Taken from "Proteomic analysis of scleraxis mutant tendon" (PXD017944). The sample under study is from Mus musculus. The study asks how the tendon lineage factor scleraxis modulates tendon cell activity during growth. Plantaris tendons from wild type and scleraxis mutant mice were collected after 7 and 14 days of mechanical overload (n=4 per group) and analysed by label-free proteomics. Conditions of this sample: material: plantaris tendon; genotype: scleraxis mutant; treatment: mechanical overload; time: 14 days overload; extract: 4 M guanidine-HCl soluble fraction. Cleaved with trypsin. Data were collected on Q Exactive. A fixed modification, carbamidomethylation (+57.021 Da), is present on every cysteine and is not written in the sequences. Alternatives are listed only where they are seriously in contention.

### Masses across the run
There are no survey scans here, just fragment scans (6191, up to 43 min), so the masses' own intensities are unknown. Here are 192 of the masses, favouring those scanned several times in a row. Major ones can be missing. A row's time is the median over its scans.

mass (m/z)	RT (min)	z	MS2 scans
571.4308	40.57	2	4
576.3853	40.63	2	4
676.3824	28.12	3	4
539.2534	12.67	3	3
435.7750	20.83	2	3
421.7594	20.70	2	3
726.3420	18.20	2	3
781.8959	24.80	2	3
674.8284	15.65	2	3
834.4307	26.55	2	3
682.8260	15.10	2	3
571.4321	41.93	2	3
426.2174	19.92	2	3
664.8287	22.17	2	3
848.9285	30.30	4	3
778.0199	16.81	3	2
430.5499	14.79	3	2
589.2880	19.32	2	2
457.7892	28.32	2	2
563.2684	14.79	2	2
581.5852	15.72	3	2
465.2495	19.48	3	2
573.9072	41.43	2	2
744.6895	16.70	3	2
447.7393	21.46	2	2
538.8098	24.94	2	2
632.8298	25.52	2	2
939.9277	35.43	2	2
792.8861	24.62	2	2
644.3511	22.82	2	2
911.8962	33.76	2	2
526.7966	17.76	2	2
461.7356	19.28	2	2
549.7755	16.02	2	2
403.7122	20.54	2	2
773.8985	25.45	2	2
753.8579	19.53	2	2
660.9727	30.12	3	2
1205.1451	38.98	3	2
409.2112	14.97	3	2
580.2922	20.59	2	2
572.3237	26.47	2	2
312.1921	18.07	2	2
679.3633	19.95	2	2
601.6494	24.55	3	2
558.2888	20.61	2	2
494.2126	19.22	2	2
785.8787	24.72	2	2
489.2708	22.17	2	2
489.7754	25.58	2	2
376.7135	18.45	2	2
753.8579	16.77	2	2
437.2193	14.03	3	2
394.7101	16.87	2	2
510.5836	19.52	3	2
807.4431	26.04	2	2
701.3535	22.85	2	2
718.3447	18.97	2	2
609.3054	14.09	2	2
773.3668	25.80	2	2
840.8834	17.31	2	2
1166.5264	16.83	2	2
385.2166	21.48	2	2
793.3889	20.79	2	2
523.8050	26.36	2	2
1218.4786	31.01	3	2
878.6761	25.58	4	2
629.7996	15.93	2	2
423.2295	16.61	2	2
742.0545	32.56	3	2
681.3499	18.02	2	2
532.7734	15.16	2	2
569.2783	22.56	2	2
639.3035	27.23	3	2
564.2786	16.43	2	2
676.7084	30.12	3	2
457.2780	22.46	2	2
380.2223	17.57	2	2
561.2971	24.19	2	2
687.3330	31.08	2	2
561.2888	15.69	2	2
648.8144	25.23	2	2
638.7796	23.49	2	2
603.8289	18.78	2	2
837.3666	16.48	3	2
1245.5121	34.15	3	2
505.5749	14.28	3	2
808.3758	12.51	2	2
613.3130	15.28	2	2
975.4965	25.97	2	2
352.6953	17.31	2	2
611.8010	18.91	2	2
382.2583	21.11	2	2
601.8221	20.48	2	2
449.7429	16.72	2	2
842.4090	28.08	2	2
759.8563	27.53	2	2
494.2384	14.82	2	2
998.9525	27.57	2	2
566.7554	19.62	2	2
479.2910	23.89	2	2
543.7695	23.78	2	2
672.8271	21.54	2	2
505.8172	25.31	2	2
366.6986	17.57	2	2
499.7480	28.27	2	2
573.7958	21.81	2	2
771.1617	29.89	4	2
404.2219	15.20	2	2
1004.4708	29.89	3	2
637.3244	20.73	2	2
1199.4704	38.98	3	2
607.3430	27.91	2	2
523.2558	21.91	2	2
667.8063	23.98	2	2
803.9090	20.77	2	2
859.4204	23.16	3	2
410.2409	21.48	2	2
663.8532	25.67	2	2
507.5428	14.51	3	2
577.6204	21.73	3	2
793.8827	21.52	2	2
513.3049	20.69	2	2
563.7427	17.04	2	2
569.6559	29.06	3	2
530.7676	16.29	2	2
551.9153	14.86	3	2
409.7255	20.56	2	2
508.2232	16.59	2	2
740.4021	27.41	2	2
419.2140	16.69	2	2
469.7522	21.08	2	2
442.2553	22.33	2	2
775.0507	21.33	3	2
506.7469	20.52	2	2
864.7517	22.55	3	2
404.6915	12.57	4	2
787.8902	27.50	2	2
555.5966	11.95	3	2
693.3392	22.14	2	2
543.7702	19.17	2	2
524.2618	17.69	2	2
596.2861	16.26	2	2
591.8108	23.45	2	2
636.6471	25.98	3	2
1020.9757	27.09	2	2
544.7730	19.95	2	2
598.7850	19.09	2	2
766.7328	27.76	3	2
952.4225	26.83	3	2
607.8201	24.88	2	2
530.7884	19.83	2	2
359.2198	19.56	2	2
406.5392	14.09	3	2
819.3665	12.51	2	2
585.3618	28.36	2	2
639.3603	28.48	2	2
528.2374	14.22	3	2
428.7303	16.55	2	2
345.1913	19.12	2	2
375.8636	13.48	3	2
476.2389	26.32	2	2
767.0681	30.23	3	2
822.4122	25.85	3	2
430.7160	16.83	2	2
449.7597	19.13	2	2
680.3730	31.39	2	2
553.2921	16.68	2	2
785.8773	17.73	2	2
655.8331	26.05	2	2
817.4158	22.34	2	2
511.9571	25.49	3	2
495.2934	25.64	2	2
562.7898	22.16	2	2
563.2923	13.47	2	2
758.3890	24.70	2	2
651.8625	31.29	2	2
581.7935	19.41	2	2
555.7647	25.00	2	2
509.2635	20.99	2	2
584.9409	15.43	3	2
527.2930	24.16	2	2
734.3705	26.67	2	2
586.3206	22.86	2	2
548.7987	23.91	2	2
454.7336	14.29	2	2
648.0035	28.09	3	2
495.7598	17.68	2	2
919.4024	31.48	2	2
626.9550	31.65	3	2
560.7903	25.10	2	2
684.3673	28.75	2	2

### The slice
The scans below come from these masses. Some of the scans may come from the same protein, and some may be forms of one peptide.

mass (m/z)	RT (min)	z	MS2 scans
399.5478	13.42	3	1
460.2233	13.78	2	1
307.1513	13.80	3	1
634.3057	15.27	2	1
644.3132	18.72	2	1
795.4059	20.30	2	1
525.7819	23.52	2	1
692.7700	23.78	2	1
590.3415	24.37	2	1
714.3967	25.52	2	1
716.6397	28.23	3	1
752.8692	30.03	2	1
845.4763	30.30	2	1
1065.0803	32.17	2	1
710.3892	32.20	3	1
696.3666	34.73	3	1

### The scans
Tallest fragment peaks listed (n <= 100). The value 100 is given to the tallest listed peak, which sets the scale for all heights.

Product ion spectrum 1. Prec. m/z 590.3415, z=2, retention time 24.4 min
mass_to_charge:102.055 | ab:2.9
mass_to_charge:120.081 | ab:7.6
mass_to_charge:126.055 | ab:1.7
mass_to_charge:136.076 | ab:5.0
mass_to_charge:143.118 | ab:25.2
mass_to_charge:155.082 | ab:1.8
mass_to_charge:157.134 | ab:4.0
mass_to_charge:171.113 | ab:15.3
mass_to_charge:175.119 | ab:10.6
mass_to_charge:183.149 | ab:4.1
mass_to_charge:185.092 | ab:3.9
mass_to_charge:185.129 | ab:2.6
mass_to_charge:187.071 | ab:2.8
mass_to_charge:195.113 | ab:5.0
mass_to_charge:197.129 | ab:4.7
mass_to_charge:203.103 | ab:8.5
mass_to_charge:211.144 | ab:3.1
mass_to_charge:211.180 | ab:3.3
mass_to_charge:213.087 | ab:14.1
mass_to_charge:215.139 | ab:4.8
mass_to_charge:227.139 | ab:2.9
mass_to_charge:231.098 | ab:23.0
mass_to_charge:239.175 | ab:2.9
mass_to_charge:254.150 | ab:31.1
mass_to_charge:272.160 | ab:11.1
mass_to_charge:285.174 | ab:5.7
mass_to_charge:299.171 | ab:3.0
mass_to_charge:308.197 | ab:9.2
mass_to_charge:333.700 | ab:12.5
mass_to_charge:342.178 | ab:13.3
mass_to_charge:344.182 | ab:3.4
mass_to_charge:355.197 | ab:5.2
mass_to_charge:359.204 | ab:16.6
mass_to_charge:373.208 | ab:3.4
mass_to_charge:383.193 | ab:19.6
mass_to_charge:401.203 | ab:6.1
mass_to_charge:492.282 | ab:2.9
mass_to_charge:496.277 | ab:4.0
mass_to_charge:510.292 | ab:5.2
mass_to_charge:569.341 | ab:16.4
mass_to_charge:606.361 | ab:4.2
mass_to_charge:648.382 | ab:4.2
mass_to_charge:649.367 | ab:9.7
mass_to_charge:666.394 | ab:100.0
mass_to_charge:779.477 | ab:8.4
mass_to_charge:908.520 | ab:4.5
Explained peaks:
immonium E	102.055
a2	143.118
b2	171.113
y1	175.119
int(IP-CO)	183.149
int(PS)	185.092
int(PP)	195.113
int(LT-H2O)	197.129
int(TE-CO)	203.103
int(IP)	211.144
int(TE-H2O)	213.087
int(LT)	215.139
int(TE)	231.098
b3-H2O	254.150
b3	272.160
y5 2+	285.174
int(IPP)	308.197
y6 2+	333.700
y3-NH3	342.178
int(LTE)	344.182
y3	359.204
a4	373.208
b4-H2O	383.193
b4	401.203
int(PPIPS)	492.282
b5-H2O	496.277
y5	569.341
y6-H2O	648.382
y6-NH3	649.367
y6	666.394
y7	779.477
y8	908.520
Best candidate: GLTEIPPIPSR
Match confidence: 99%

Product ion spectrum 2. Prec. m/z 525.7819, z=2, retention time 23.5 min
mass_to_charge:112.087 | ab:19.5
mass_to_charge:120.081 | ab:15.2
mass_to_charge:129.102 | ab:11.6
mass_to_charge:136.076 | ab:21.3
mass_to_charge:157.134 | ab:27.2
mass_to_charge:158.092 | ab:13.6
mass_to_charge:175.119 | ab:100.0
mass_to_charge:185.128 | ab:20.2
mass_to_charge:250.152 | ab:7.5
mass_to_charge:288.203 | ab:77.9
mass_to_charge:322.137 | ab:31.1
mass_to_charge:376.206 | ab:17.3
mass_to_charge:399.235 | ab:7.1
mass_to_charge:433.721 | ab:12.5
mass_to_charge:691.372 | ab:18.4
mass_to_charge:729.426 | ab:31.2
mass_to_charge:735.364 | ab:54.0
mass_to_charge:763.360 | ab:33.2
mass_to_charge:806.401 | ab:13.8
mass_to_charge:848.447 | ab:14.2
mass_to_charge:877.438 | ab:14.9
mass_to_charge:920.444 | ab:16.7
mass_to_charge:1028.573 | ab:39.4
Explained peaks:
immonium R-NH3	112.087
a2	157.134
y1-NH3	158.092
y1	175.119
b2	185.128
y2	288.203
b3	322.137
y3-H2O	399.235
y7 2+	433.721
y6	729.426
a7	735.364
b7	763.360
y8-NH3	920.444
Best candidate: LADALQELR and a sodium ion in place of a proton (+21.982 Da), position not fixed by the fragments
Match confidence: 90%

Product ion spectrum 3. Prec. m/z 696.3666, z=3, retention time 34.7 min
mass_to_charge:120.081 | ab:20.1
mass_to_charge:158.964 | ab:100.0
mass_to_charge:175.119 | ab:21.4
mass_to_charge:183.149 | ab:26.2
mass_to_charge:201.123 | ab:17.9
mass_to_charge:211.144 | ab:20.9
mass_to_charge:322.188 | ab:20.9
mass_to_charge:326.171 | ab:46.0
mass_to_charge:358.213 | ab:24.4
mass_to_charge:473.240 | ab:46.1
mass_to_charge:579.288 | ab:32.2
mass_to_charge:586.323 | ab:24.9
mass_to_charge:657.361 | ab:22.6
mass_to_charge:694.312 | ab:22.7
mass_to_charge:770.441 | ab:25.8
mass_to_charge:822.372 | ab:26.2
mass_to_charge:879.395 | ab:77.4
Explained peaks:
immonium F	120.081
y1	175.119
a2	183.149
b2	211.144
y2	322.188
int(PLD)	326.171
b3	358.213
int(PFLD)	473.240
y4	579.288
b5	586.323
int(PFLDIA)	657.361
y5	694.312
b7	770.441
y7	822.372
y8	879.395
Best candidate: LPFLDIAPLDIGGADQEFR
Match confidence: 99%

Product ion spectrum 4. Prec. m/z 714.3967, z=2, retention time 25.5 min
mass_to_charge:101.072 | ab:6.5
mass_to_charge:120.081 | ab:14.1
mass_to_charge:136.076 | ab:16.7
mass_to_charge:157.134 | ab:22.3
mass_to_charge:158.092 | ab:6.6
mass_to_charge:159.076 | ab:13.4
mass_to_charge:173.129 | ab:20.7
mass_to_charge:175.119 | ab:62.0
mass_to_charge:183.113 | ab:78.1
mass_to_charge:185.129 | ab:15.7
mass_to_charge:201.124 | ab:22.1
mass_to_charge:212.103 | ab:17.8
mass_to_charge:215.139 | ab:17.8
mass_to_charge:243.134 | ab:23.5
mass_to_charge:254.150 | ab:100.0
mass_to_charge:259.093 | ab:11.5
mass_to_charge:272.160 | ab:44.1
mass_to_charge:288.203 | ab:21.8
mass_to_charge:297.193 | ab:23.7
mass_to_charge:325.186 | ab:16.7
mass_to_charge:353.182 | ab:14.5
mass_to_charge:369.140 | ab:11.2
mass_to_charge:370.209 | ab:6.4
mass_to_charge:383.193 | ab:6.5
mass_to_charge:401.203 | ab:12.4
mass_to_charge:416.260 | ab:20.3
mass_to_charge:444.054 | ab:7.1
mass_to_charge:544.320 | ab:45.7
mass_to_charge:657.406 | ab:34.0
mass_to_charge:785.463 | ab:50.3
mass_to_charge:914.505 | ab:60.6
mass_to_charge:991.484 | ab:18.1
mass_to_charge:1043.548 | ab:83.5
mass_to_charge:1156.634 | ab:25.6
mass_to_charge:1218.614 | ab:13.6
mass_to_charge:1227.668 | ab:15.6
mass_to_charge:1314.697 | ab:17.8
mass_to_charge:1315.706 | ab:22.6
Explained peaks: none
Best candidate: unknown

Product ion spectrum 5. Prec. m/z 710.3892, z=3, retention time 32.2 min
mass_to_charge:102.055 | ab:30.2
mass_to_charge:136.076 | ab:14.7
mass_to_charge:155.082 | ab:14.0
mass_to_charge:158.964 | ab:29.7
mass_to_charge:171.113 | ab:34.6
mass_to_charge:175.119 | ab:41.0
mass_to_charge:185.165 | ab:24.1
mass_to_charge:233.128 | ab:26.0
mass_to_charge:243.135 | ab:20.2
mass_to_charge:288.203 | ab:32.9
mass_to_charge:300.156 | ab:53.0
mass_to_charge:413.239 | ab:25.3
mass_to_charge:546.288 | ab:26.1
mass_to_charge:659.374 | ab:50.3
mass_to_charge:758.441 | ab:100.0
Explained peaks:
immonium E	102.055
immonium Y	136.076
int(GP)	155.082
b2	171.113
y1	175.119
int(EL)	243.135
y2	288.203
b3	300.156
b4	413.239
y4	546.288
y5	659.374
y6	758.441
Best candidate: LGELVLGPYDNTVVLEELR
Match confidence: 90%

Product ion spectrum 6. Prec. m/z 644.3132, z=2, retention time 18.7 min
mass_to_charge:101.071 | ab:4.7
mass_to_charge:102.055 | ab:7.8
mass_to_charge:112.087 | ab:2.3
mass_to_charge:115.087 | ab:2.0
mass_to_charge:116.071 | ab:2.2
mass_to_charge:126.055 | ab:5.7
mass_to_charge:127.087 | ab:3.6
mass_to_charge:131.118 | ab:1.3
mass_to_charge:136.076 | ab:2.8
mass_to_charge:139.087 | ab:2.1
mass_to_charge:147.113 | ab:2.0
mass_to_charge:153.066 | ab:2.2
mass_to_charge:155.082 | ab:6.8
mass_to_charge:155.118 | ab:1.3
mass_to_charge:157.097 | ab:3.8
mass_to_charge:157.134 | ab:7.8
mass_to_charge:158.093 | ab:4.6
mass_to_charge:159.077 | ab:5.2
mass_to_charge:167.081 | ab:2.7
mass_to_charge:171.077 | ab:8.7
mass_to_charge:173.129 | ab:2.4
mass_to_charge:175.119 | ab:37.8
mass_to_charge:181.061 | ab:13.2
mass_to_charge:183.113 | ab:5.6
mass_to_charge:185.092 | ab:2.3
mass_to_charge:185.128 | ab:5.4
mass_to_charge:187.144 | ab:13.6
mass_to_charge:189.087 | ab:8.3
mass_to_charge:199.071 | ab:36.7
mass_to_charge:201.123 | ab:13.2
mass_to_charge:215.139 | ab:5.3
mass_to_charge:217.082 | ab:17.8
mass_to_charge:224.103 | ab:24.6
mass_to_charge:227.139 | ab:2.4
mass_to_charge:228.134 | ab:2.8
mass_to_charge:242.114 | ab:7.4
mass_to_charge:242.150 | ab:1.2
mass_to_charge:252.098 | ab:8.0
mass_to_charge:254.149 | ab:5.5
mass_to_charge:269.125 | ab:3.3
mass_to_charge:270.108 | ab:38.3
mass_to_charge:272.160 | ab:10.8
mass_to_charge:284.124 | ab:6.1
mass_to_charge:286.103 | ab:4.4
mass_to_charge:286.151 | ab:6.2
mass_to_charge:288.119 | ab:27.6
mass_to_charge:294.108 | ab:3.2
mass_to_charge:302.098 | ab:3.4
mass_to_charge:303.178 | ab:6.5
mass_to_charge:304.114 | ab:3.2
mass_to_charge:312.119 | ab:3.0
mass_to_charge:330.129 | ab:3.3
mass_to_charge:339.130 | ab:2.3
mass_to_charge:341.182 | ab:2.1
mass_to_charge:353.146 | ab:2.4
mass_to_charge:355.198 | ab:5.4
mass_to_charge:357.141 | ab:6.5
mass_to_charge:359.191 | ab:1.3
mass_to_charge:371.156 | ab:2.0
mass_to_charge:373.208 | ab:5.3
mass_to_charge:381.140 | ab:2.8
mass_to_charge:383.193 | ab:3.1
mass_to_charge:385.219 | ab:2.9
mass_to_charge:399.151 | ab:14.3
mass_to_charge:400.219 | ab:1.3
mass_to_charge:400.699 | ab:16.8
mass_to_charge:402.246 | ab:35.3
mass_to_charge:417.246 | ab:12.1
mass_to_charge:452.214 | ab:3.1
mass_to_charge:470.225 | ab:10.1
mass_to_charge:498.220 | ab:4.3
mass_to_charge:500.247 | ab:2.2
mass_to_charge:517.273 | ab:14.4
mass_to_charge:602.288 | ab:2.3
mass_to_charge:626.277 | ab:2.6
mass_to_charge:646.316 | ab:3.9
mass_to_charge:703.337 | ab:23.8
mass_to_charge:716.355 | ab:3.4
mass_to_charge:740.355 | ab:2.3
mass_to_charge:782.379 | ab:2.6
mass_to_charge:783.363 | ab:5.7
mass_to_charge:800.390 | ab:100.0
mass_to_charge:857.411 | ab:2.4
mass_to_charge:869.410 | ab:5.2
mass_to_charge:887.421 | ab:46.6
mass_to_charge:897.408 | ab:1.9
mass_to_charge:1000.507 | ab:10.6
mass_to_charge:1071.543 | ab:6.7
Explained peaks:
immonium Q	101.071
a1	102.055
immonium R-NH3	112.087
int(PG-CO)	127.087
int(PG)	155.082
int(SP-CO)	157.097
int(AL-CO)	157.134
y1-NH3	158.093
int(SA)	159.077
int(SP-H2O)	167.081
int(LS-CO)	173.129
y1	175.119
int(LS-H2O)	183.113
int(SP)	185.092
int(AL)	185.128
a2	189.087
b2-H2O	199.071
int(LS)	201.123
b2	217.082
int(SPG-H2O)	224.103
int(VQ)	228.134
int(SPG)	242.114
int(SAL-H2O)	254.149
b3-H2O	270.108
int(SAL)	272.160
int(PGE)	284.124
y2-NH3	286.151
b3	288.119
int(GED)	302.098
y2	303.178
int(LSPG)	355.198
int(SALS)	359.191
int(SPGE)	371.156
b4-H2O	383.193
y3-NH3	385.219
int(PGED)	399.151
y7 2+	400.699
y3	402.246
b5-H2O	470.225
int(PGEDV)	498.220
y4-NH3	500.247
y4	517.273
int(PGEDVQ)	626.277
y5	646.316
y6	703.337
y7-H2O	782.379
y7-NH3	783.363
y7	800.390
y8-H2O	869.410
y8	887.421
y9	1000.507
y10	1071.543
Best candidate: ESALSPGEDVQR
Match confidence: 99%

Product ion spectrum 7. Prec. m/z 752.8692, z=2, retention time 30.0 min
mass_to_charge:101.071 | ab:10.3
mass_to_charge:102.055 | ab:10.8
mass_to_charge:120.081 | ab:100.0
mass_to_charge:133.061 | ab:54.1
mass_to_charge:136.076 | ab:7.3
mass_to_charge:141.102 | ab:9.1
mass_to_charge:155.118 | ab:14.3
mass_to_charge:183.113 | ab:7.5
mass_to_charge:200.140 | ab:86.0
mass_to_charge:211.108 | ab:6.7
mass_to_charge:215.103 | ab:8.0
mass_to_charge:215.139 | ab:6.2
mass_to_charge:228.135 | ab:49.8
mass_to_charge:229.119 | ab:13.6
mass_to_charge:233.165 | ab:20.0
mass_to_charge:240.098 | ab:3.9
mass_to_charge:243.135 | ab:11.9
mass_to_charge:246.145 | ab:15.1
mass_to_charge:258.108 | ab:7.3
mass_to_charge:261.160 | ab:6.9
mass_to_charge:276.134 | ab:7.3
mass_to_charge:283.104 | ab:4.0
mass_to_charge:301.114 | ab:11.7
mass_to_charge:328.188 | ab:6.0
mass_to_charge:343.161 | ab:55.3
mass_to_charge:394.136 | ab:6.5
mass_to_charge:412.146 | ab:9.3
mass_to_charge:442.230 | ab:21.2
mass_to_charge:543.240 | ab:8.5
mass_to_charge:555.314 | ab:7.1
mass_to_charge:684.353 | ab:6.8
Explained peaks: none
Best candidate: no confident match

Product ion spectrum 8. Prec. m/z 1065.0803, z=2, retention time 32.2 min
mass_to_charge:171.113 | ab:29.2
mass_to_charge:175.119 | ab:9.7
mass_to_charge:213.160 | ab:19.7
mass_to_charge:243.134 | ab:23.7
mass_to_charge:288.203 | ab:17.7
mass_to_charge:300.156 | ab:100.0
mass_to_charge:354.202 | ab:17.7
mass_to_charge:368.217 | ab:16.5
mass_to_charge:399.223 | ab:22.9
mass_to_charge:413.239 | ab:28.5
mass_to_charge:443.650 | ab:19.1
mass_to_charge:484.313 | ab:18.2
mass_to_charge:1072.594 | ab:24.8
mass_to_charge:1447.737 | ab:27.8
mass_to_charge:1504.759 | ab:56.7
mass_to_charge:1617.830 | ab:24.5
The same neutral mass as scan 5, in a different charge state and at about the same time. Recurring here: that scan's b2, b3, b4, y1 and y2.
Explained peaks:
b2	171.113
y1	175.119
int(LV)	213.160
int(EL)	243.134
y2	288.203
b3	300.156
int(GELV)	399.223
b4	413.239
y9	1072.594
y12	1447.737
y13	1504.759
y14	1617.830
Best candidate: LGELVLGPYDNTVVLEELR
Match confidence: 99%

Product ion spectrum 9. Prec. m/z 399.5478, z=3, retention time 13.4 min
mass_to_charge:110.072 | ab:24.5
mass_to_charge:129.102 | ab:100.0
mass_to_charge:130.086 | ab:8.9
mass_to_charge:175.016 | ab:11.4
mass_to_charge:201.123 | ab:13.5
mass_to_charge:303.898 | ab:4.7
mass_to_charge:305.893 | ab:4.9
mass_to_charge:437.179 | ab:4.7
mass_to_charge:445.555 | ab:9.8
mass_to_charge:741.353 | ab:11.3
Explained peaks:
b2 2+	129.102
y1-NH3	130.086
Best candidate: KKFVSWNCK
Match confidence: 60%

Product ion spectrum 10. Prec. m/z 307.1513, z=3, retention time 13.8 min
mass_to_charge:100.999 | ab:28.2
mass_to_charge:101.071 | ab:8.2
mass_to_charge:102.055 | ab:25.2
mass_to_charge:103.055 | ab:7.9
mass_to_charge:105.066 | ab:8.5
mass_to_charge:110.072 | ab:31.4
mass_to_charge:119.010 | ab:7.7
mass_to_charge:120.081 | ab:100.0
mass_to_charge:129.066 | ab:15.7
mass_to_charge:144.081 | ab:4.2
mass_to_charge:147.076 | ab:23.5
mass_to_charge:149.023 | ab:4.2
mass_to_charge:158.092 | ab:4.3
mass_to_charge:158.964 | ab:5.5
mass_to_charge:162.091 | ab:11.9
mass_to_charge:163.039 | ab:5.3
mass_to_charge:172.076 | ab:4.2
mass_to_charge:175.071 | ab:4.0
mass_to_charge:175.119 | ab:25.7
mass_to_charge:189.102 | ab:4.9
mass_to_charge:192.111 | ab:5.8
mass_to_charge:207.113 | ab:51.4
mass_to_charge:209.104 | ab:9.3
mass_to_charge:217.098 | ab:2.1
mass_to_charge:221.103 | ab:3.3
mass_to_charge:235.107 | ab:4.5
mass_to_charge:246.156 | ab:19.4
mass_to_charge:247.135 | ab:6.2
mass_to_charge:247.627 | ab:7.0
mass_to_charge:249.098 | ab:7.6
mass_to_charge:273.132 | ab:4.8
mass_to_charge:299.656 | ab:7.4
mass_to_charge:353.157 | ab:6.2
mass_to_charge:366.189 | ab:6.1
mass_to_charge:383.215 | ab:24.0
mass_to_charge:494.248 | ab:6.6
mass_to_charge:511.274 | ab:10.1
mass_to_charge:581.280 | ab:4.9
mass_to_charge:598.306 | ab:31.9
Explained peaks:
immonium Q	101.071
immonium H	110.072
immonium F	120.081
a2	147.076
y1-NH3	158.092
b2	175.071
y1	175.119
y3 2+	192.111
int(SF-CO)	207.113
int(HA)	209.104
int(SF-H2O)	217.098
int(SF)	235.107
y2	246.156
y4-NH3 2+	247.627
y5 2+	299.656
int(SQH)	353.157
y3-NH3	366.189
y3	383.215
y4-NH3	494.248
y4	511.274
y5-NH3	581.280
y5	598.306
Best candidate: SSFSQHAR
Match confidence: 99%

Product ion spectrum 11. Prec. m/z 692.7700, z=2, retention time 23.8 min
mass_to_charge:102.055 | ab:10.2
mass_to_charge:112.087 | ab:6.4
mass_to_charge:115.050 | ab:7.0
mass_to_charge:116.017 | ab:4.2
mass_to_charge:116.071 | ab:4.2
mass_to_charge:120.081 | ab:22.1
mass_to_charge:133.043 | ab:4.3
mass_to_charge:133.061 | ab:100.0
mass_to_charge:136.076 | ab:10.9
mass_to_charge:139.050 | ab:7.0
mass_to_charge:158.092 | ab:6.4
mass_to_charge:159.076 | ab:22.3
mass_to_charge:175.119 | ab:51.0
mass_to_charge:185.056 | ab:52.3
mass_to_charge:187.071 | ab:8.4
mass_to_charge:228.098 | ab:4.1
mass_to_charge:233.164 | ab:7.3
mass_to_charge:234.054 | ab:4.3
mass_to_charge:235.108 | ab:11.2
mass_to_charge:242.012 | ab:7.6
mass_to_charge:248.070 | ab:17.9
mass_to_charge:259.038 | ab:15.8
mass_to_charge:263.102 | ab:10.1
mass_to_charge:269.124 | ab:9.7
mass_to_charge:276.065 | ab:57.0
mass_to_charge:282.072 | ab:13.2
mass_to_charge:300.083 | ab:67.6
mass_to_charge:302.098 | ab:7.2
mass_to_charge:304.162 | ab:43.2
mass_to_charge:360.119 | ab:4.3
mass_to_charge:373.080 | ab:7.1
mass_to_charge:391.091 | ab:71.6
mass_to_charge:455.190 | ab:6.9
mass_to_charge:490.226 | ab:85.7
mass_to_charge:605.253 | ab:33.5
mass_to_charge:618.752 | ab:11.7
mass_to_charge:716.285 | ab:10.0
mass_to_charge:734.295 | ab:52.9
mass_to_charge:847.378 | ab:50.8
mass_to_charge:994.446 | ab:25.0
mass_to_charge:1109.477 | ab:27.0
Explained peaks:
immonium E	102.055
immonium R-NH3	112.087
immonium F	120.081
immonium C(cam)	133.043
y1-NH3	158.092
int(GE-CO)	159.076
y1	175.119
int(GE)	187.071
int(DF-CO)	235.108
a2	248.070
int(DF)	263.102
b2	276.065
int(EDG)	302.098
y2	304.162
b3-H2O	373.080
b3	391.091
y4	490.226
y5	605.253
y6-H2O	716.285
y6	734.295
y7	847.378
y8	994.446
y9	1109.477
Best candidate: DCDFLEDGEER
Match confidence: 99%

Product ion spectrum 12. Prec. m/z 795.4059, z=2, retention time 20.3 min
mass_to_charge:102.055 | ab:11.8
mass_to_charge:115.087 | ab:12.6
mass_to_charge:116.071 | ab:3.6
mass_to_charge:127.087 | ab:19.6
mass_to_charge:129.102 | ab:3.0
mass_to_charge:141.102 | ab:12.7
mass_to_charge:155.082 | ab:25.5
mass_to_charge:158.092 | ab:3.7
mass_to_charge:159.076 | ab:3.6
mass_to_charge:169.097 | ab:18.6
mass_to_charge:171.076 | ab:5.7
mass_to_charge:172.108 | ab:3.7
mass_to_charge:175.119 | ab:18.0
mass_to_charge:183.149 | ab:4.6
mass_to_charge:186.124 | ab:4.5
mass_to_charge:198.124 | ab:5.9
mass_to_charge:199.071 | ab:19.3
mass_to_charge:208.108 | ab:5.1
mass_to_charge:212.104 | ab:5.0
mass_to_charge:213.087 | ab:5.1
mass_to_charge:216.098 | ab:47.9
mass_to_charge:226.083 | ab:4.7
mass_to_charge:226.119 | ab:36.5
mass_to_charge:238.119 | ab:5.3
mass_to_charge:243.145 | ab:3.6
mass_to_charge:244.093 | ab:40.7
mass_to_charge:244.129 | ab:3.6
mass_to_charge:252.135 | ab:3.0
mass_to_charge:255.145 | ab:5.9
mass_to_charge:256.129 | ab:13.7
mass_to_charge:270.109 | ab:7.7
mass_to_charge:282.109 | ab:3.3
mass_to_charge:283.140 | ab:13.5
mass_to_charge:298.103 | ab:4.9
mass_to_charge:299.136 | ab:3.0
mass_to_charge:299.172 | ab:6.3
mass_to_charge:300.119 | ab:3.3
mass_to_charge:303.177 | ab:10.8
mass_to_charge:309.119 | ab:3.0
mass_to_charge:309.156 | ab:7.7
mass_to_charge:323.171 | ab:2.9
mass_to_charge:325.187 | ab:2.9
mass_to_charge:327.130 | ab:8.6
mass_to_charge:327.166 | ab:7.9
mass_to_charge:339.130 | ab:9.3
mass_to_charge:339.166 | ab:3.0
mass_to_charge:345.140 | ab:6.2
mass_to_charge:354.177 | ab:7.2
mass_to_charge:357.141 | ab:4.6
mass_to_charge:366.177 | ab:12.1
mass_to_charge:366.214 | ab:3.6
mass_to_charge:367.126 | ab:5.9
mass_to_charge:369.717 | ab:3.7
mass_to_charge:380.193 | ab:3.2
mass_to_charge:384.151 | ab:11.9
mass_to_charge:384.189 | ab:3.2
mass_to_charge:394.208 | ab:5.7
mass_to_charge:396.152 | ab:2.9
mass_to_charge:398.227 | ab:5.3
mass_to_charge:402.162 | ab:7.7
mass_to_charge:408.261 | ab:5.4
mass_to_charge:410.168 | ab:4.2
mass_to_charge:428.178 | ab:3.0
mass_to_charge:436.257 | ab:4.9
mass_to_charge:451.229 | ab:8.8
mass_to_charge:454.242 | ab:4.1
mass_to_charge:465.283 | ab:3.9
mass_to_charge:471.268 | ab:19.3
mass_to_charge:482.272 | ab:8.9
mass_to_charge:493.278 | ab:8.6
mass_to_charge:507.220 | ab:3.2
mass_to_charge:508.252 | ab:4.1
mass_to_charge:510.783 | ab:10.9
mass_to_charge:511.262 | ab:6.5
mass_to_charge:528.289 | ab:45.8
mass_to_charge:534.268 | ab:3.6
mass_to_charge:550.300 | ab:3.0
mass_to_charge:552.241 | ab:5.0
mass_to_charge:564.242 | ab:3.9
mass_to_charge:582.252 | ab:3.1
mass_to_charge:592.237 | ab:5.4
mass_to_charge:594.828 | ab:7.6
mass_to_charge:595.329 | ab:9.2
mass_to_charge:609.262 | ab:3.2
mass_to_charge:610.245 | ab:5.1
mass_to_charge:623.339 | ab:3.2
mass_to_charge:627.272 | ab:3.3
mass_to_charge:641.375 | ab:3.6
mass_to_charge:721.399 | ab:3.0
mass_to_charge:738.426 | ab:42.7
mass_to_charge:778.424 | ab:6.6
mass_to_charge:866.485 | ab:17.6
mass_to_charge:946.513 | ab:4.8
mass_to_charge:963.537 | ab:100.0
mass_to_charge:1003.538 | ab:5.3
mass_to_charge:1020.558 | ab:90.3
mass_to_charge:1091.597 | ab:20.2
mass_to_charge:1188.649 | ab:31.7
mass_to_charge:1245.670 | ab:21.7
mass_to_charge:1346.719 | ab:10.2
Explained peaks: none
Best candidate: no reliable match

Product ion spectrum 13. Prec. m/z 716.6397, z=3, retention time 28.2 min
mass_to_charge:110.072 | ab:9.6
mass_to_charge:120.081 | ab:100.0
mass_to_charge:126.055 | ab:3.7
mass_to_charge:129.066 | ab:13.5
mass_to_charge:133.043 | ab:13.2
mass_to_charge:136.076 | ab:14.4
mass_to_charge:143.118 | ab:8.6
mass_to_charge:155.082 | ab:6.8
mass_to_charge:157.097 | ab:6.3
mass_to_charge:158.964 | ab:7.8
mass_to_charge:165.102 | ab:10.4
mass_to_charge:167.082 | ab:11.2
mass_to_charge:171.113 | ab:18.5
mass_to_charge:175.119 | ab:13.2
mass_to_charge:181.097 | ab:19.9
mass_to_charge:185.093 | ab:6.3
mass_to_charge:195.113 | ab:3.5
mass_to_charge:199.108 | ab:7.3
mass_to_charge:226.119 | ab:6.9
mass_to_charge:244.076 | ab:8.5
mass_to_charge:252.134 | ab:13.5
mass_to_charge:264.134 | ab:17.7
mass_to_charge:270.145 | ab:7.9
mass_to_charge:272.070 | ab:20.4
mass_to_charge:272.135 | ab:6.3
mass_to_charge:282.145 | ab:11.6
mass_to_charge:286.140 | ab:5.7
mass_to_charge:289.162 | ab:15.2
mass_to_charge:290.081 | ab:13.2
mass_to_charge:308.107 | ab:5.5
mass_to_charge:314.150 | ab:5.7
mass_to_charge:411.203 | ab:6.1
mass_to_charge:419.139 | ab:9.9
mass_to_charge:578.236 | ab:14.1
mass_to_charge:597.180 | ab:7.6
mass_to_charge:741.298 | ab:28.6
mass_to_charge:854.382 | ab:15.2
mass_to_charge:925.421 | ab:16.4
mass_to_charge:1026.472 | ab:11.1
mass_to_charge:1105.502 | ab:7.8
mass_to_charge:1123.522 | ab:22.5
Explained peaks:
immonium F	120.081
immonium C(cam)	133.043
immonium Y	136.076
int(PS-CO)	157.097
int(PS-H2O)	167.082
int(PT-CO)	171.113
y1	175.119
int(PT-H2O)	181.097
int(PS)	185.093
int(PP)	195.113
int(PT)	199.108
int(PTA-H2O)	252.134
int(PPS-H2O)	264.134
int(PTA)	270.145
b2-H2O	272.070
y2-NH3	272.135
int(PPS)	282.145
y2	289.162
b2	290.081
int(CF)	308.107
b3-H2O	419.139
y4	578.236
b4	597.180
y5	741.298
y6	854.382
y7	925.421
y8	1026.472
y9-H2O	1105.502
y9	1123.522
Best candidate: ECFCPPSFPTALYCENR
Match confidence: 99%

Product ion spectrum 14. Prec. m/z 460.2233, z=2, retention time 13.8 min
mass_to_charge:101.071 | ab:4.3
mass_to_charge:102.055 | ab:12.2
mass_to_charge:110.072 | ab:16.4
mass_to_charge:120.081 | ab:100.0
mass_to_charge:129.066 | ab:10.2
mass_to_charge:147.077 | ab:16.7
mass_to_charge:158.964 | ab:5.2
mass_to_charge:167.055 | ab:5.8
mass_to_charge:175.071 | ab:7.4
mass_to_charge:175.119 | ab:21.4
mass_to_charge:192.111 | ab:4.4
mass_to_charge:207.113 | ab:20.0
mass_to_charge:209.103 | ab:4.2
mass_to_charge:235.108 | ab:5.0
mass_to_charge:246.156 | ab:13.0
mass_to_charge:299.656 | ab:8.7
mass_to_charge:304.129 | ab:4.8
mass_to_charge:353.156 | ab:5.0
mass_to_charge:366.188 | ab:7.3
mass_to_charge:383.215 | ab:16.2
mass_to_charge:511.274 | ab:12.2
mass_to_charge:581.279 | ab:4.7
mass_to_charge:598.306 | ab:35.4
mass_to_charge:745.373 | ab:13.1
The same neutral mass as scan 10, in a different charge state and at about the same time. The peaks in common include that scan's b2, y1, y2, y3, y4, y5 and y5 2+.
Explained peaks:
immonium Q	101.071
immonium H	110.072
immonium F	120.081
a2	147.077
b2	175.071
y1	175.119
int(SF-CO)	207.113
int(HA)	209.103
int(SF)	235.108
y2	246.156
y5 2+	299.656
b3-H2O	304.129
int(SQH)	353.156
y3-NH3	366.188
y3	383.215
y4	511.274
y5-NH3	581.279
y5	598.306
y6	745.373
Best candidate: SSFSQHAR
Match confidence: 99%

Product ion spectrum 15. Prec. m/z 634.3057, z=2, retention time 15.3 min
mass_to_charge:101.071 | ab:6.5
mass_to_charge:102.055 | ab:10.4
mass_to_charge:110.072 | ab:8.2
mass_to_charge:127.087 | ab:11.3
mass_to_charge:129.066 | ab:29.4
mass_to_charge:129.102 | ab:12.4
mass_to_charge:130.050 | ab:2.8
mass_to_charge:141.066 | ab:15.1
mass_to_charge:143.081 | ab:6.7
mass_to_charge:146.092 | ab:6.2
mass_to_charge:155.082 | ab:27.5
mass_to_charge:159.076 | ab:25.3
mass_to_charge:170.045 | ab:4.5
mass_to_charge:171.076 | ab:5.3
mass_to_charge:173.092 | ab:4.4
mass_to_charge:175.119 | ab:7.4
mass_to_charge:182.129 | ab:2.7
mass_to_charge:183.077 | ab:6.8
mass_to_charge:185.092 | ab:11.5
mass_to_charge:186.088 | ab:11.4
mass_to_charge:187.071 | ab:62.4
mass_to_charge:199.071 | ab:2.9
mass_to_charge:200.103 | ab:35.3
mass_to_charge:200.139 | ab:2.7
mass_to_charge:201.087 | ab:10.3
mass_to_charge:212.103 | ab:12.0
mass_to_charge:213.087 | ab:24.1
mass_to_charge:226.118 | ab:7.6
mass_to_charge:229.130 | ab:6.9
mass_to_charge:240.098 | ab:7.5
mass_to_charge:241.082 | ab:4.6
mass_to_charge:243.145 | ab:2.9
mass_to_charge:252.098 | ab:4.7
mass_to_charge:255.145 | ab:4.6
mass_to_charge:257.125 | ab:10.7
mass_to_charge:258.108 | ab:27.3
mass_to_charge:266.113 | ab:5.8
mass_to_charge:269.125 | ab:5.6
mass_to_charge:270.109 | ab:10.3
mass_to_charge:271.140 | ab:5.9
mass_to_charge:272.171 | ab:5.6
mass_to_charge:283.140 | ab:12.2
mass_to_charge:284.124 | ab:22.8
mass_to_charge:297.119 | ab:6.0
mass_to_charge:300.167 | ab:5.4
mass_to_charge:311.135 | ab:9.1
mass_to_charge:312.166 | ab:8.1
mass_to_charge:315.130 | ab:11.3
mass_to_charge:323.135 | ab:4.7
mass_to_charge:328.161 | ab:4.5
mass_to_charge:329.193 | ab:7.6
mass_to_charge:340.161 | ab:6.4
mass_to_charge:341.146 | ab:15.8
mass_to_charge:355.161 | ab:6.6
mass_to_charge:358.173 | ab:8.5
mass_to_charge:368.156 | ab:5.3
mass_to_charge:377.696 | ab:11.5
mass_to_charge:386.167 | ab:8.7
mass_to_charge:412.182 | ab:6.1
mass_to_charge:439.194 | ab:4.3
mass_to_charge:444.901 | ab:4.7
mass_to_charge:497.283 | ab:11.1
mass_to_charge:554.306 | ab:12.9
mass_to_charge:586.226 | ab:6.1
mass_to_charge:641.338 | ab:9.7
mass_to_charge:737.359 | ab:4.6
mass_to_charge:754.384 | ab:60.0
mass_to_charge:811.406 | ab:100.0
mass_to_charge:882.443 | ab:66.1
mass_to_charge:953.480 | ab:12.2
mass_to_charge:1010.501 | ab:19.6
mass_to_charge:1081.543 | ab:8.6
Explained peaks:
int(AG-CO)	101.071
immonium E	102.055
int(GP-CO)	127.087
int(AG)	129.066
int(AA)	143.081
int(GP)	155.082
a2	159.076
int(GP[Oxidation])	171.076
int(EA-CO)	173.092
y1	175.119
int(EA-H2O)	183.077
b2	187.071
int(AGA)	200.103
int(EA)	201.087
int(GPA)	226.118
b3-H2O	240.098
y2-NH3	255.145
int(GAAG)	257.125
b3	258.108
int(AGAA)	271.140
y2	272.171
int(GPAG)	283.140
b4-H2O	297.119
y3-NH3	312.166
b4	315.130
y3	329.193
int(P[Oxidation]SGP)	355.161
a5	358.173
b5-H2O	368.156
y8 2+	377.696
b5	386.167
b6-H2O	439.194
y5	497.283
y6	554.306
y7	641.338
y8-NH3	737.359
y8	754.384
y9	811.406
y10	882.443
y11	953.480
y12	1010.501
y13	1081.543
Best candidate: GEAGAAGP[Oxidation]SGPAGPR
Match confidence: 90%

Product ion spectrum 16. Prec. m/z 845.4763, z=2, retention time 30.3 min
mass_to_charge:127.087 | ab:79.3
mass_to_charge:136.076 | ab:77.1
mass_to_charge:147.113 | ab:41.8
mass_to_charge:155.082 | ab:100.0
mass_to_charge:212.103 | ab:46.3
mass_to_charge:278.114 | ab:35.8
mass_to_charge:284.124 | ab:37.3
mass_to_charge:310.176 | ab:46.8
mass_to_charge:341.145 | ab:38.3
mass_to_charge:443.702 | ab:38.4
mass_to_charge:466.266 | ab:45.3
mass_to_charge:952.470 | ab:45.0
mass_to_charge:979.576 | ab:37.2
Explained peaks:
a2	127.087
immonium Y	136.076
y1	147.113
b2	155.082
b3	212.103
int(PGE)	284.124
y2	310.176
b4	341.145
y4	466.266
y9	979.576
Best candidate: GPGEGLTVTVSLLGVYK
Match confidence: 90%

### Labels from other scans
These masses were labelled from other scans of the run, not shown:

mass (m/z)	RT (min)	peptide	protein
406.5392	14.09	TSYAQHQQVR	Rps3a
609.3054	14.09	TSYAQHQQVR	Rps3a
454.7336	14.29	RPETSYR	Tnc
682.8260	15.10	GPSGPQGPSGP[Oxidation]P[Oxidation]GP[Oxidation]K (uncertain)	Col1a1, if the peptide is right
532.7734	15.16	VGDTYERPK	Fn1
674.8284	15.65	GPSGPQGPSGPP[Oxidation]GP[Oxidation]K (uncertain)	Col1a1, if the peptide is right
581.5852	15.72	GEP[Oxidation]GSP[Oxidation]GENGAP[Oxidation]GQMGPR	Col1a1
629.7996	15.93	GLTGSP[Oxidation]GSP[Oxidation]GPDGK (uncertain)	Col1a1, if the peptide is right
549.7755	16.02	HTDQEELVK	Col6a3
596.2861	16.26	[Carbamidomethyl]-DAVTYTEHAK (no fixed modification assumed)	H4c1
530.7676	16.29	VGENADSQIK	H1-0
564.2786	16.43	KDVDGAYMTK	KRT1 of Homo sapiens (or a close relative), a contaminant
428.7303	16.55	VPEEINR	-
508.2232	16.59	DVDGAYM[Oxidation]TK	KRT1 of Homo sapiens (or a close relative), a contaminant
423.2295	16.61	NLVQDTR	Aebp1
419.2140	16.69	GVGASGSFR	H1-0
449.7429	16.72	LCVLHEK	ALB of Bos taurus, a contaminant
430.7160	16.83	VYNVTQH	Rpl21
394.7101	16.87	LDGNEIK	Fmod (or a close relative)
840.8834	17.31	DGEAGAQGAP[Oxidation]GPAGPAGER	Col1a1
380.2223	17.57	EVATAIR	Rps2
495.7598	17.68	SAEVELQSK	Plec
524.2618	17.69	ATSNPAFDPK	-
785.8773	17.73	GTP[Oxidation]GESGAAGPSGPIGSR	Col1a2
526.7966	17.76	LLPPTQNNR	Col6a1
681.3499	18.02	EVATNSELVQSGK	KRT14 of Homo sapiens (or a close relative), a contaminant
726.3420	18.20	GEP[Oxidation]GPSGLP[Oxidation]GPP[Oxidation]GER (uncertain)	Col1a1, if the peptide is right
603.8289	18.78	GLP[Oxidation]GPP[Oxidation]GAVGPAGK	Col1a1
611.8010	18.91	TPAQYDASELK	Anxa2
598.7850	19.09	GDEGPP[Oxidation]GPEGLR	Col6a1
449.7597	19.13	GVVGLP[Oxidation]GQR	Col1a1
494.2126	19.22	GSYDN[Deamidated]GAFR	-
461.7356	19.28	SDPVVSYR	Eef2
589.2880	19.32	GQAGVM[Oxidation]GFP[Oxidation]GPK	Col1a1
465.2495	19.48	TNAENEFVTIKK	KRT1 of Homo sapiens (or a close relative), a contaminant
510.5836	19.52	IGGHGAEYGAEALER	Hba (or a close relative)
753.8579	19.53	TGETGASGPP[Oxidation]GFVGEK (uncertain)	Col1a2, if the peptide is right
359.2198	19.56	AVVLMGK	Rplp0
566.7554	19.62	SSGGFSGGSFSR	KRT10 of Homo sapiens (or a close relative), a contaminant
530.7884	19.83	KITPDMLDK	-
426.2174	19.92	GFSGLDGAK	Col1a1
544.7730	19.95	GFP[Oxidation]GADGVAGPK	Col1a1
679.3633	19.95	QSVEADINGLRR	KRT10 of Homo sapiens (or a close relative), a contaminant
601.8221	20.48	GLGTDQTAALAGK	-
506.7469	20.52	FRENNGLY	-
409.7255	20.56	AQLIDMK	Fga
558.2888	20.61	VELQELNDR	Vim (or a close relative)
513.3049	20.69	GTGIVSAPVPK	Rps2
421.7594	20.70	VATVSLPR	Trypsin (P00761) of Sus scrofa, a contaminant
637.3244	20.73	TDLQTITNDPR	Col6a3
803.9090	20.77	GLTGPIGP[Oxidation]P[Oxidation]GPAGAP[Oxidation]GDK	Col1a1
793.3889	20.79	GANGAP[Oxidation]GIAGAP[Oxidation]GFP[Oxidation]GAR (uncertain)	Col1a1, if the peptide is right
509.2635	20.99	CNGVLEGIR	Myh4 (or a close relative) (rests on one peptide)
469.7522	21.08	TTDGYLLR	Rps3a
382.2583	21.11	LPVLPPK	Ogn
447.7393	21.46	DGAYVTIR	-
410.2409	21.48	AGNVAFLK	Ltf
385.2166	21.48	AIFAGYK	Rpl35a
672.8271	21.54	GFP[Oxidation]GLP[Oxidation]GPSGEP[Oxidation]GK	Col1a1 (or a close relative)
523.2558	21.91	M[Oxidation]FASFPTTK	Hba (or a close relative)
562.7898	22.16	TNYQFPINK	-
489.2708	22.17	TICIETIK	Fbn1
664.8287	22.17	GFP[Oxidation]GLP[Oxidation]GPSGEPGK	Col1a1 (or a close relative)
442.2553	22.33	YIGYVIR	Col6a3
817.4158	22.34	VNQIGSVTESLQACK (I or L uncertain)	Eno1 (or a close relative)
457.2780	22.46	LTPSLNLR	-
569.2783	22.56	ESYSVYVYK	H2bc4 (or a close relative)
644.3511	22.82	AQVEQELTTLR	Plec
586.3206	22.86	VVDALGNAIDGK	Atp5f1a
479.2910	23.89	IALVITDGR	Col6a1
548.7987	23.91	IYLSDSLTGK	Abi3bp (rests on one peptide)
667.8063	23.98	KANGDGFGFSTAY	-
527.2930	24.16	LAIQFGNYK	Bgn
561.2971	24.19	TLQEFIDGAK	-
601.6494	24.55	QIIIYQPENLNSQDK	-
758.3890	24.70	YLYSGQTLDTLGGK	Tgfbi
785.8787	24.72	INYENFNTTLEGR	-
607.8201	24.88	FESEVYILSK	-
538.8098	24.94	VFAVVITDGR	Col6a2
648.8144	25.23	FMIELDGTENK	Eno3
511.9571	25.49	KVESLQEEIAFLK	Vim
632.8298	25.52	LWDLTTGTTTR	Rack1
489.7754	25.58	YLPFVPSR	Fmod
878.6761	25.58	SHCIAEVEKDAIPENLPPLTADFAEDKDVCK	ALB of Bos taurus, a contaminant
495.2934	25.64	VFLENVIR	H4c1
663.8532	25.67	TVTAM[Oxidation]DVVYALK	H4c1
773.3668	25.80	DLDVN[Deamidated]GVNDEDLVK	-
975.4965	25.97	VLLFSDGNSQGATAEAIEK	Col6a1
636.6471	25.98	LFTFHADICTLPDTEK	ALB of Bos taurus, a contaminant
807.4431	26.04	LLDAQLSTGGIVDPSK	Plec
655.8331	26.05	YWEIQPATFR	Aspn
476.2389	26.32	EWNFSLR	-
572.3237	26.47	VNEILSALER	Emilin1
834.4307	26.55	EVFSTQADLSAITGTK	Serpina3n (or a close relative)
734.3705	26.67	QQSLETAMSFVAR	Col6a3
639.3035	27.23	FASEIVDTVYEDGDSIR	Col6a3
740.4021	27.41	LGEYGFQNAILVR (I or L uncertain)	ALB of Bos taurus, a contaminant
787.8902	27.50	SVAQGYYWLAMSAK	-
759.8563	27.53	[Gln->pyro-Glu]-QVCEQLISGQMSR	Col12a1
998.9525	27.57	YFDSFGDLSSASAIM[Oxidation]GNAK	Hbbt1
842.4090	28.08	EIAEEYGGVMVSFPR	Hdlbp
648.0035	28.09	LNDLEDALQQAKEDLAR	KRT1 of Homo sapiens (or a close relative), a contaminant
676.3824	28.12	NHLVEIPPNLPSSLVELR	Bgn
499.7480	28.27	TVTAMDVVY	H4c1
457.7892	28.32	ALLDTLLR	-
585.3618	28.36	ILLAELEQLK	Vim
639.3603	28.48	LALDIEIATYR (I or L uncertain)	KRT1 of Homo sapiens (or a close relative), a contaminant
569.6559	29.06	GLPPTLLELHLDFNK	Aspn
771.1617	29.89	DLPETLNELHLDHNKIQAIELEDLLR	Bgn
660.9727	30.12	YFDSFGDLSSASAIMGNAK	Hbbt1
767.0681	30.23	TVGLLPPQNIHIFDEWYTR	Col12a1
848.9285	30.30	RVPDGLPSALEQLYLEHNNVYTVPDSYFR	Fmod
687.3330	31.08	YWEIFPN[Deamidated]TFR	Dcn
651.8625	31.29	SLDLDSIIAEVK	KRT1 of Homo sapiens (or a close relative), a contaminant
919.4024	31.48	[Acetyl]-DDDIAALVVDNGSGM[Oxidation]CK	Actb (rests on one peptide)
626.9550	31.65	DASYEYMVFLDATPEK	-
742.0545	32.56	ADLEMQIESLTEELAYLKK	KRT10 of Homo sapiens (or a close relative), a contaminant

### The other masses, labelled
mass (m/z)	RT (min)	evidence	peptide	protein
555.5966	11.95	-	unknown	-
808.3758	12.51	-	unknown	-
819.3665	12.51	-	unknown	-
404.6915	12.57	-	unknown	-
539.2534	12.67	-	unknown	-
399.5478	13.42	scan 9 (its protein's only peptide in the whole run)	KKFVSWNCK (uncertain)	Slc16a4, if the peptide is right (rests on one peptide)
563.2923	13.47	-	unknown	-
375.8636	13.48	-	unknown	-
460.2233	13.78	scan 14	SSFSQHAR	Lmna
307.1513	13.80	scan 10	SSFSQHAR	Lmna
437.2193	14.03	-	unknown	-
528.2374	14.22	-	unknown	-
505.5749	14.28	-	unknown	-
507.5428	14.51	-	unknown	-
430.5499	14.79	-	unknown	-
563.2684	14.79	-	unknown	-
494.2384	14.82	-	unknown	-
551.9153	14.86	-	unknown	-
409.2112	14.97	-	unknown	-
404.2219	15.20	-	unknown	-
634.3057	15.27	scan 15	GEAGAAGP[Oxidation]SGPAGPR	Col1a2
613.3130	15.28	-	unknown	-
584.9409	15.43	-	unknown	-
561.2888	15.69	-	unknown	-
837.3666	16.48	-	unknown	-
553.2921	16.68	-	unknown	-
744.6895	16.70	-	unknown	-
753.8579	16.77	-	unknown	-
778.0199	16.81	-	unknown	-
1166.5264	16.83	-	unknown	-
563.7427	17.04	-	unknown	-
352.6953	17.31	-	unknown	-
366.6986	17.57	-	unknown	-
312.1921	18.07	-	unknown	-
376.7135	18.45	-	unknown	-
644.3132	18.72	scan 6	ESALSPGEDVQR	Pcolce
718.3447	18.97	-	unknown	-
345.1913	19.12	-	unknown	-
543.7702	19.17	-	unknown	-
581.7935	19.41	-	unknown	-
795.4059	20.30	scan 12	unknown	-
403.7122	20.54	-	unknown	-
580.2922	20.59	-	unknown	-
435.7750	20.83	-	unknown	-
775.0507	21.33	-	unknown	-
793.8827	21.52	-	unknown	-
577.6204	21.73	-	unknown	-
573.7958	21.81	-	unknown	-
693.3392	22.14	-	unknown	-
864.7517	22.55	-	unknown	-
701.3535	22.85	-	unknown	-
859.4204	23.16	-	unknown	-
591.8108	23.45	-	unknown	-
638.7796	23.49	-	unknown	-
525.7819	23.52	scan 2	LADALQELR with a sodium ion in place of a proton (+21.982 Da); the site is not settled	Lmna
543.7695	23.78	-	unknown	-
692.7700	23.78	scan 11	DCDFLEDGEER	Ngp
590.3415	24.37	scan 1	GLTEIPPIPSR	Kera
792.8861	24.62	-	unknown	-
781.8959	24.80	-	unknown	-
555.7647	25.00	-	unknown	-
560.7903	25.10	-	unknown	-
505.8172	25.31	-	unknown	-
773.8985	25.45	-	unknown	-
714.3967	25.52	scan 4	unknown	-
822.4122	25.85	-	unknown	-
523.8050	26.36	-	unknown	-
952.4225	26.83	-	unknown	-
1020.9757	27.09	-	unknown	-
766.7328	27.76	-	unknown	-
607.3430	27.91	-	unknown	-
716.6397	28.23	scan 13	ECFCPPSFPTALYCENR	Kera
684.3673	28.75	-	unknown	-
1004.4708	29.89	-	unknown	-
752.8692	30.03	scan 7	unknown	-
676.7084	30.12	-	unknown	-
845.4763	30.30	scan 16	GPGEGLTVTVSLLGVYK	Pcolce
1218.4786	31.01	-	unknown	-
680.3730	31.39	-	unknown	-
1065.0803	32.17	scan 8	LGELVLGPYDNTVVLEELR	Col12a1
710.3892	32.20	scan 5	LGELVLGPYDNTVVLEELR	Col12a1
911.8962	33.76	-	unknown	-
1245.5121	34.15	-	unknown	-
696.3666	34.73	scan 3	LPFLDIAPLDIGGADQEFR	Col1a2
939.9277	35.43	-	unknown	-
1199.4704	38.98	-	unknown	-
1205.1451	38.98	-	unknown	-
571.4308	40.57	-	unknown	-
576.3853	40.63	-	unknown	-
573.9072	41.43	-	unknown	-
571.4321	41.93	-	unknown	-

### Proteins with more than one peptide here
- Scans 1 and 13: 2 peptides of Keratocan (Kera, O35367). These scans cover residues 46-73 of its 351 residues.
- Scans 2, 10 and 14: 2 peptides of Prelamin-A/C (Lmna, P48678). These scans cover residues 241-249 and 428-435 of its 665 residues.
- Scans 3 and 15: 2 peptides of Collagen alpha-2(I) chain (Col1a2, Q01149). These scans cover residues 700-714 and 1345-1363 of its 1372 residues.
- Scans 6 and 16: 2 peptides of Procollagen C-endopeptidase enhancer 1 (Pcolce, Q61398). These scans cover residues 280-291 and 372-388 of its 468 residues.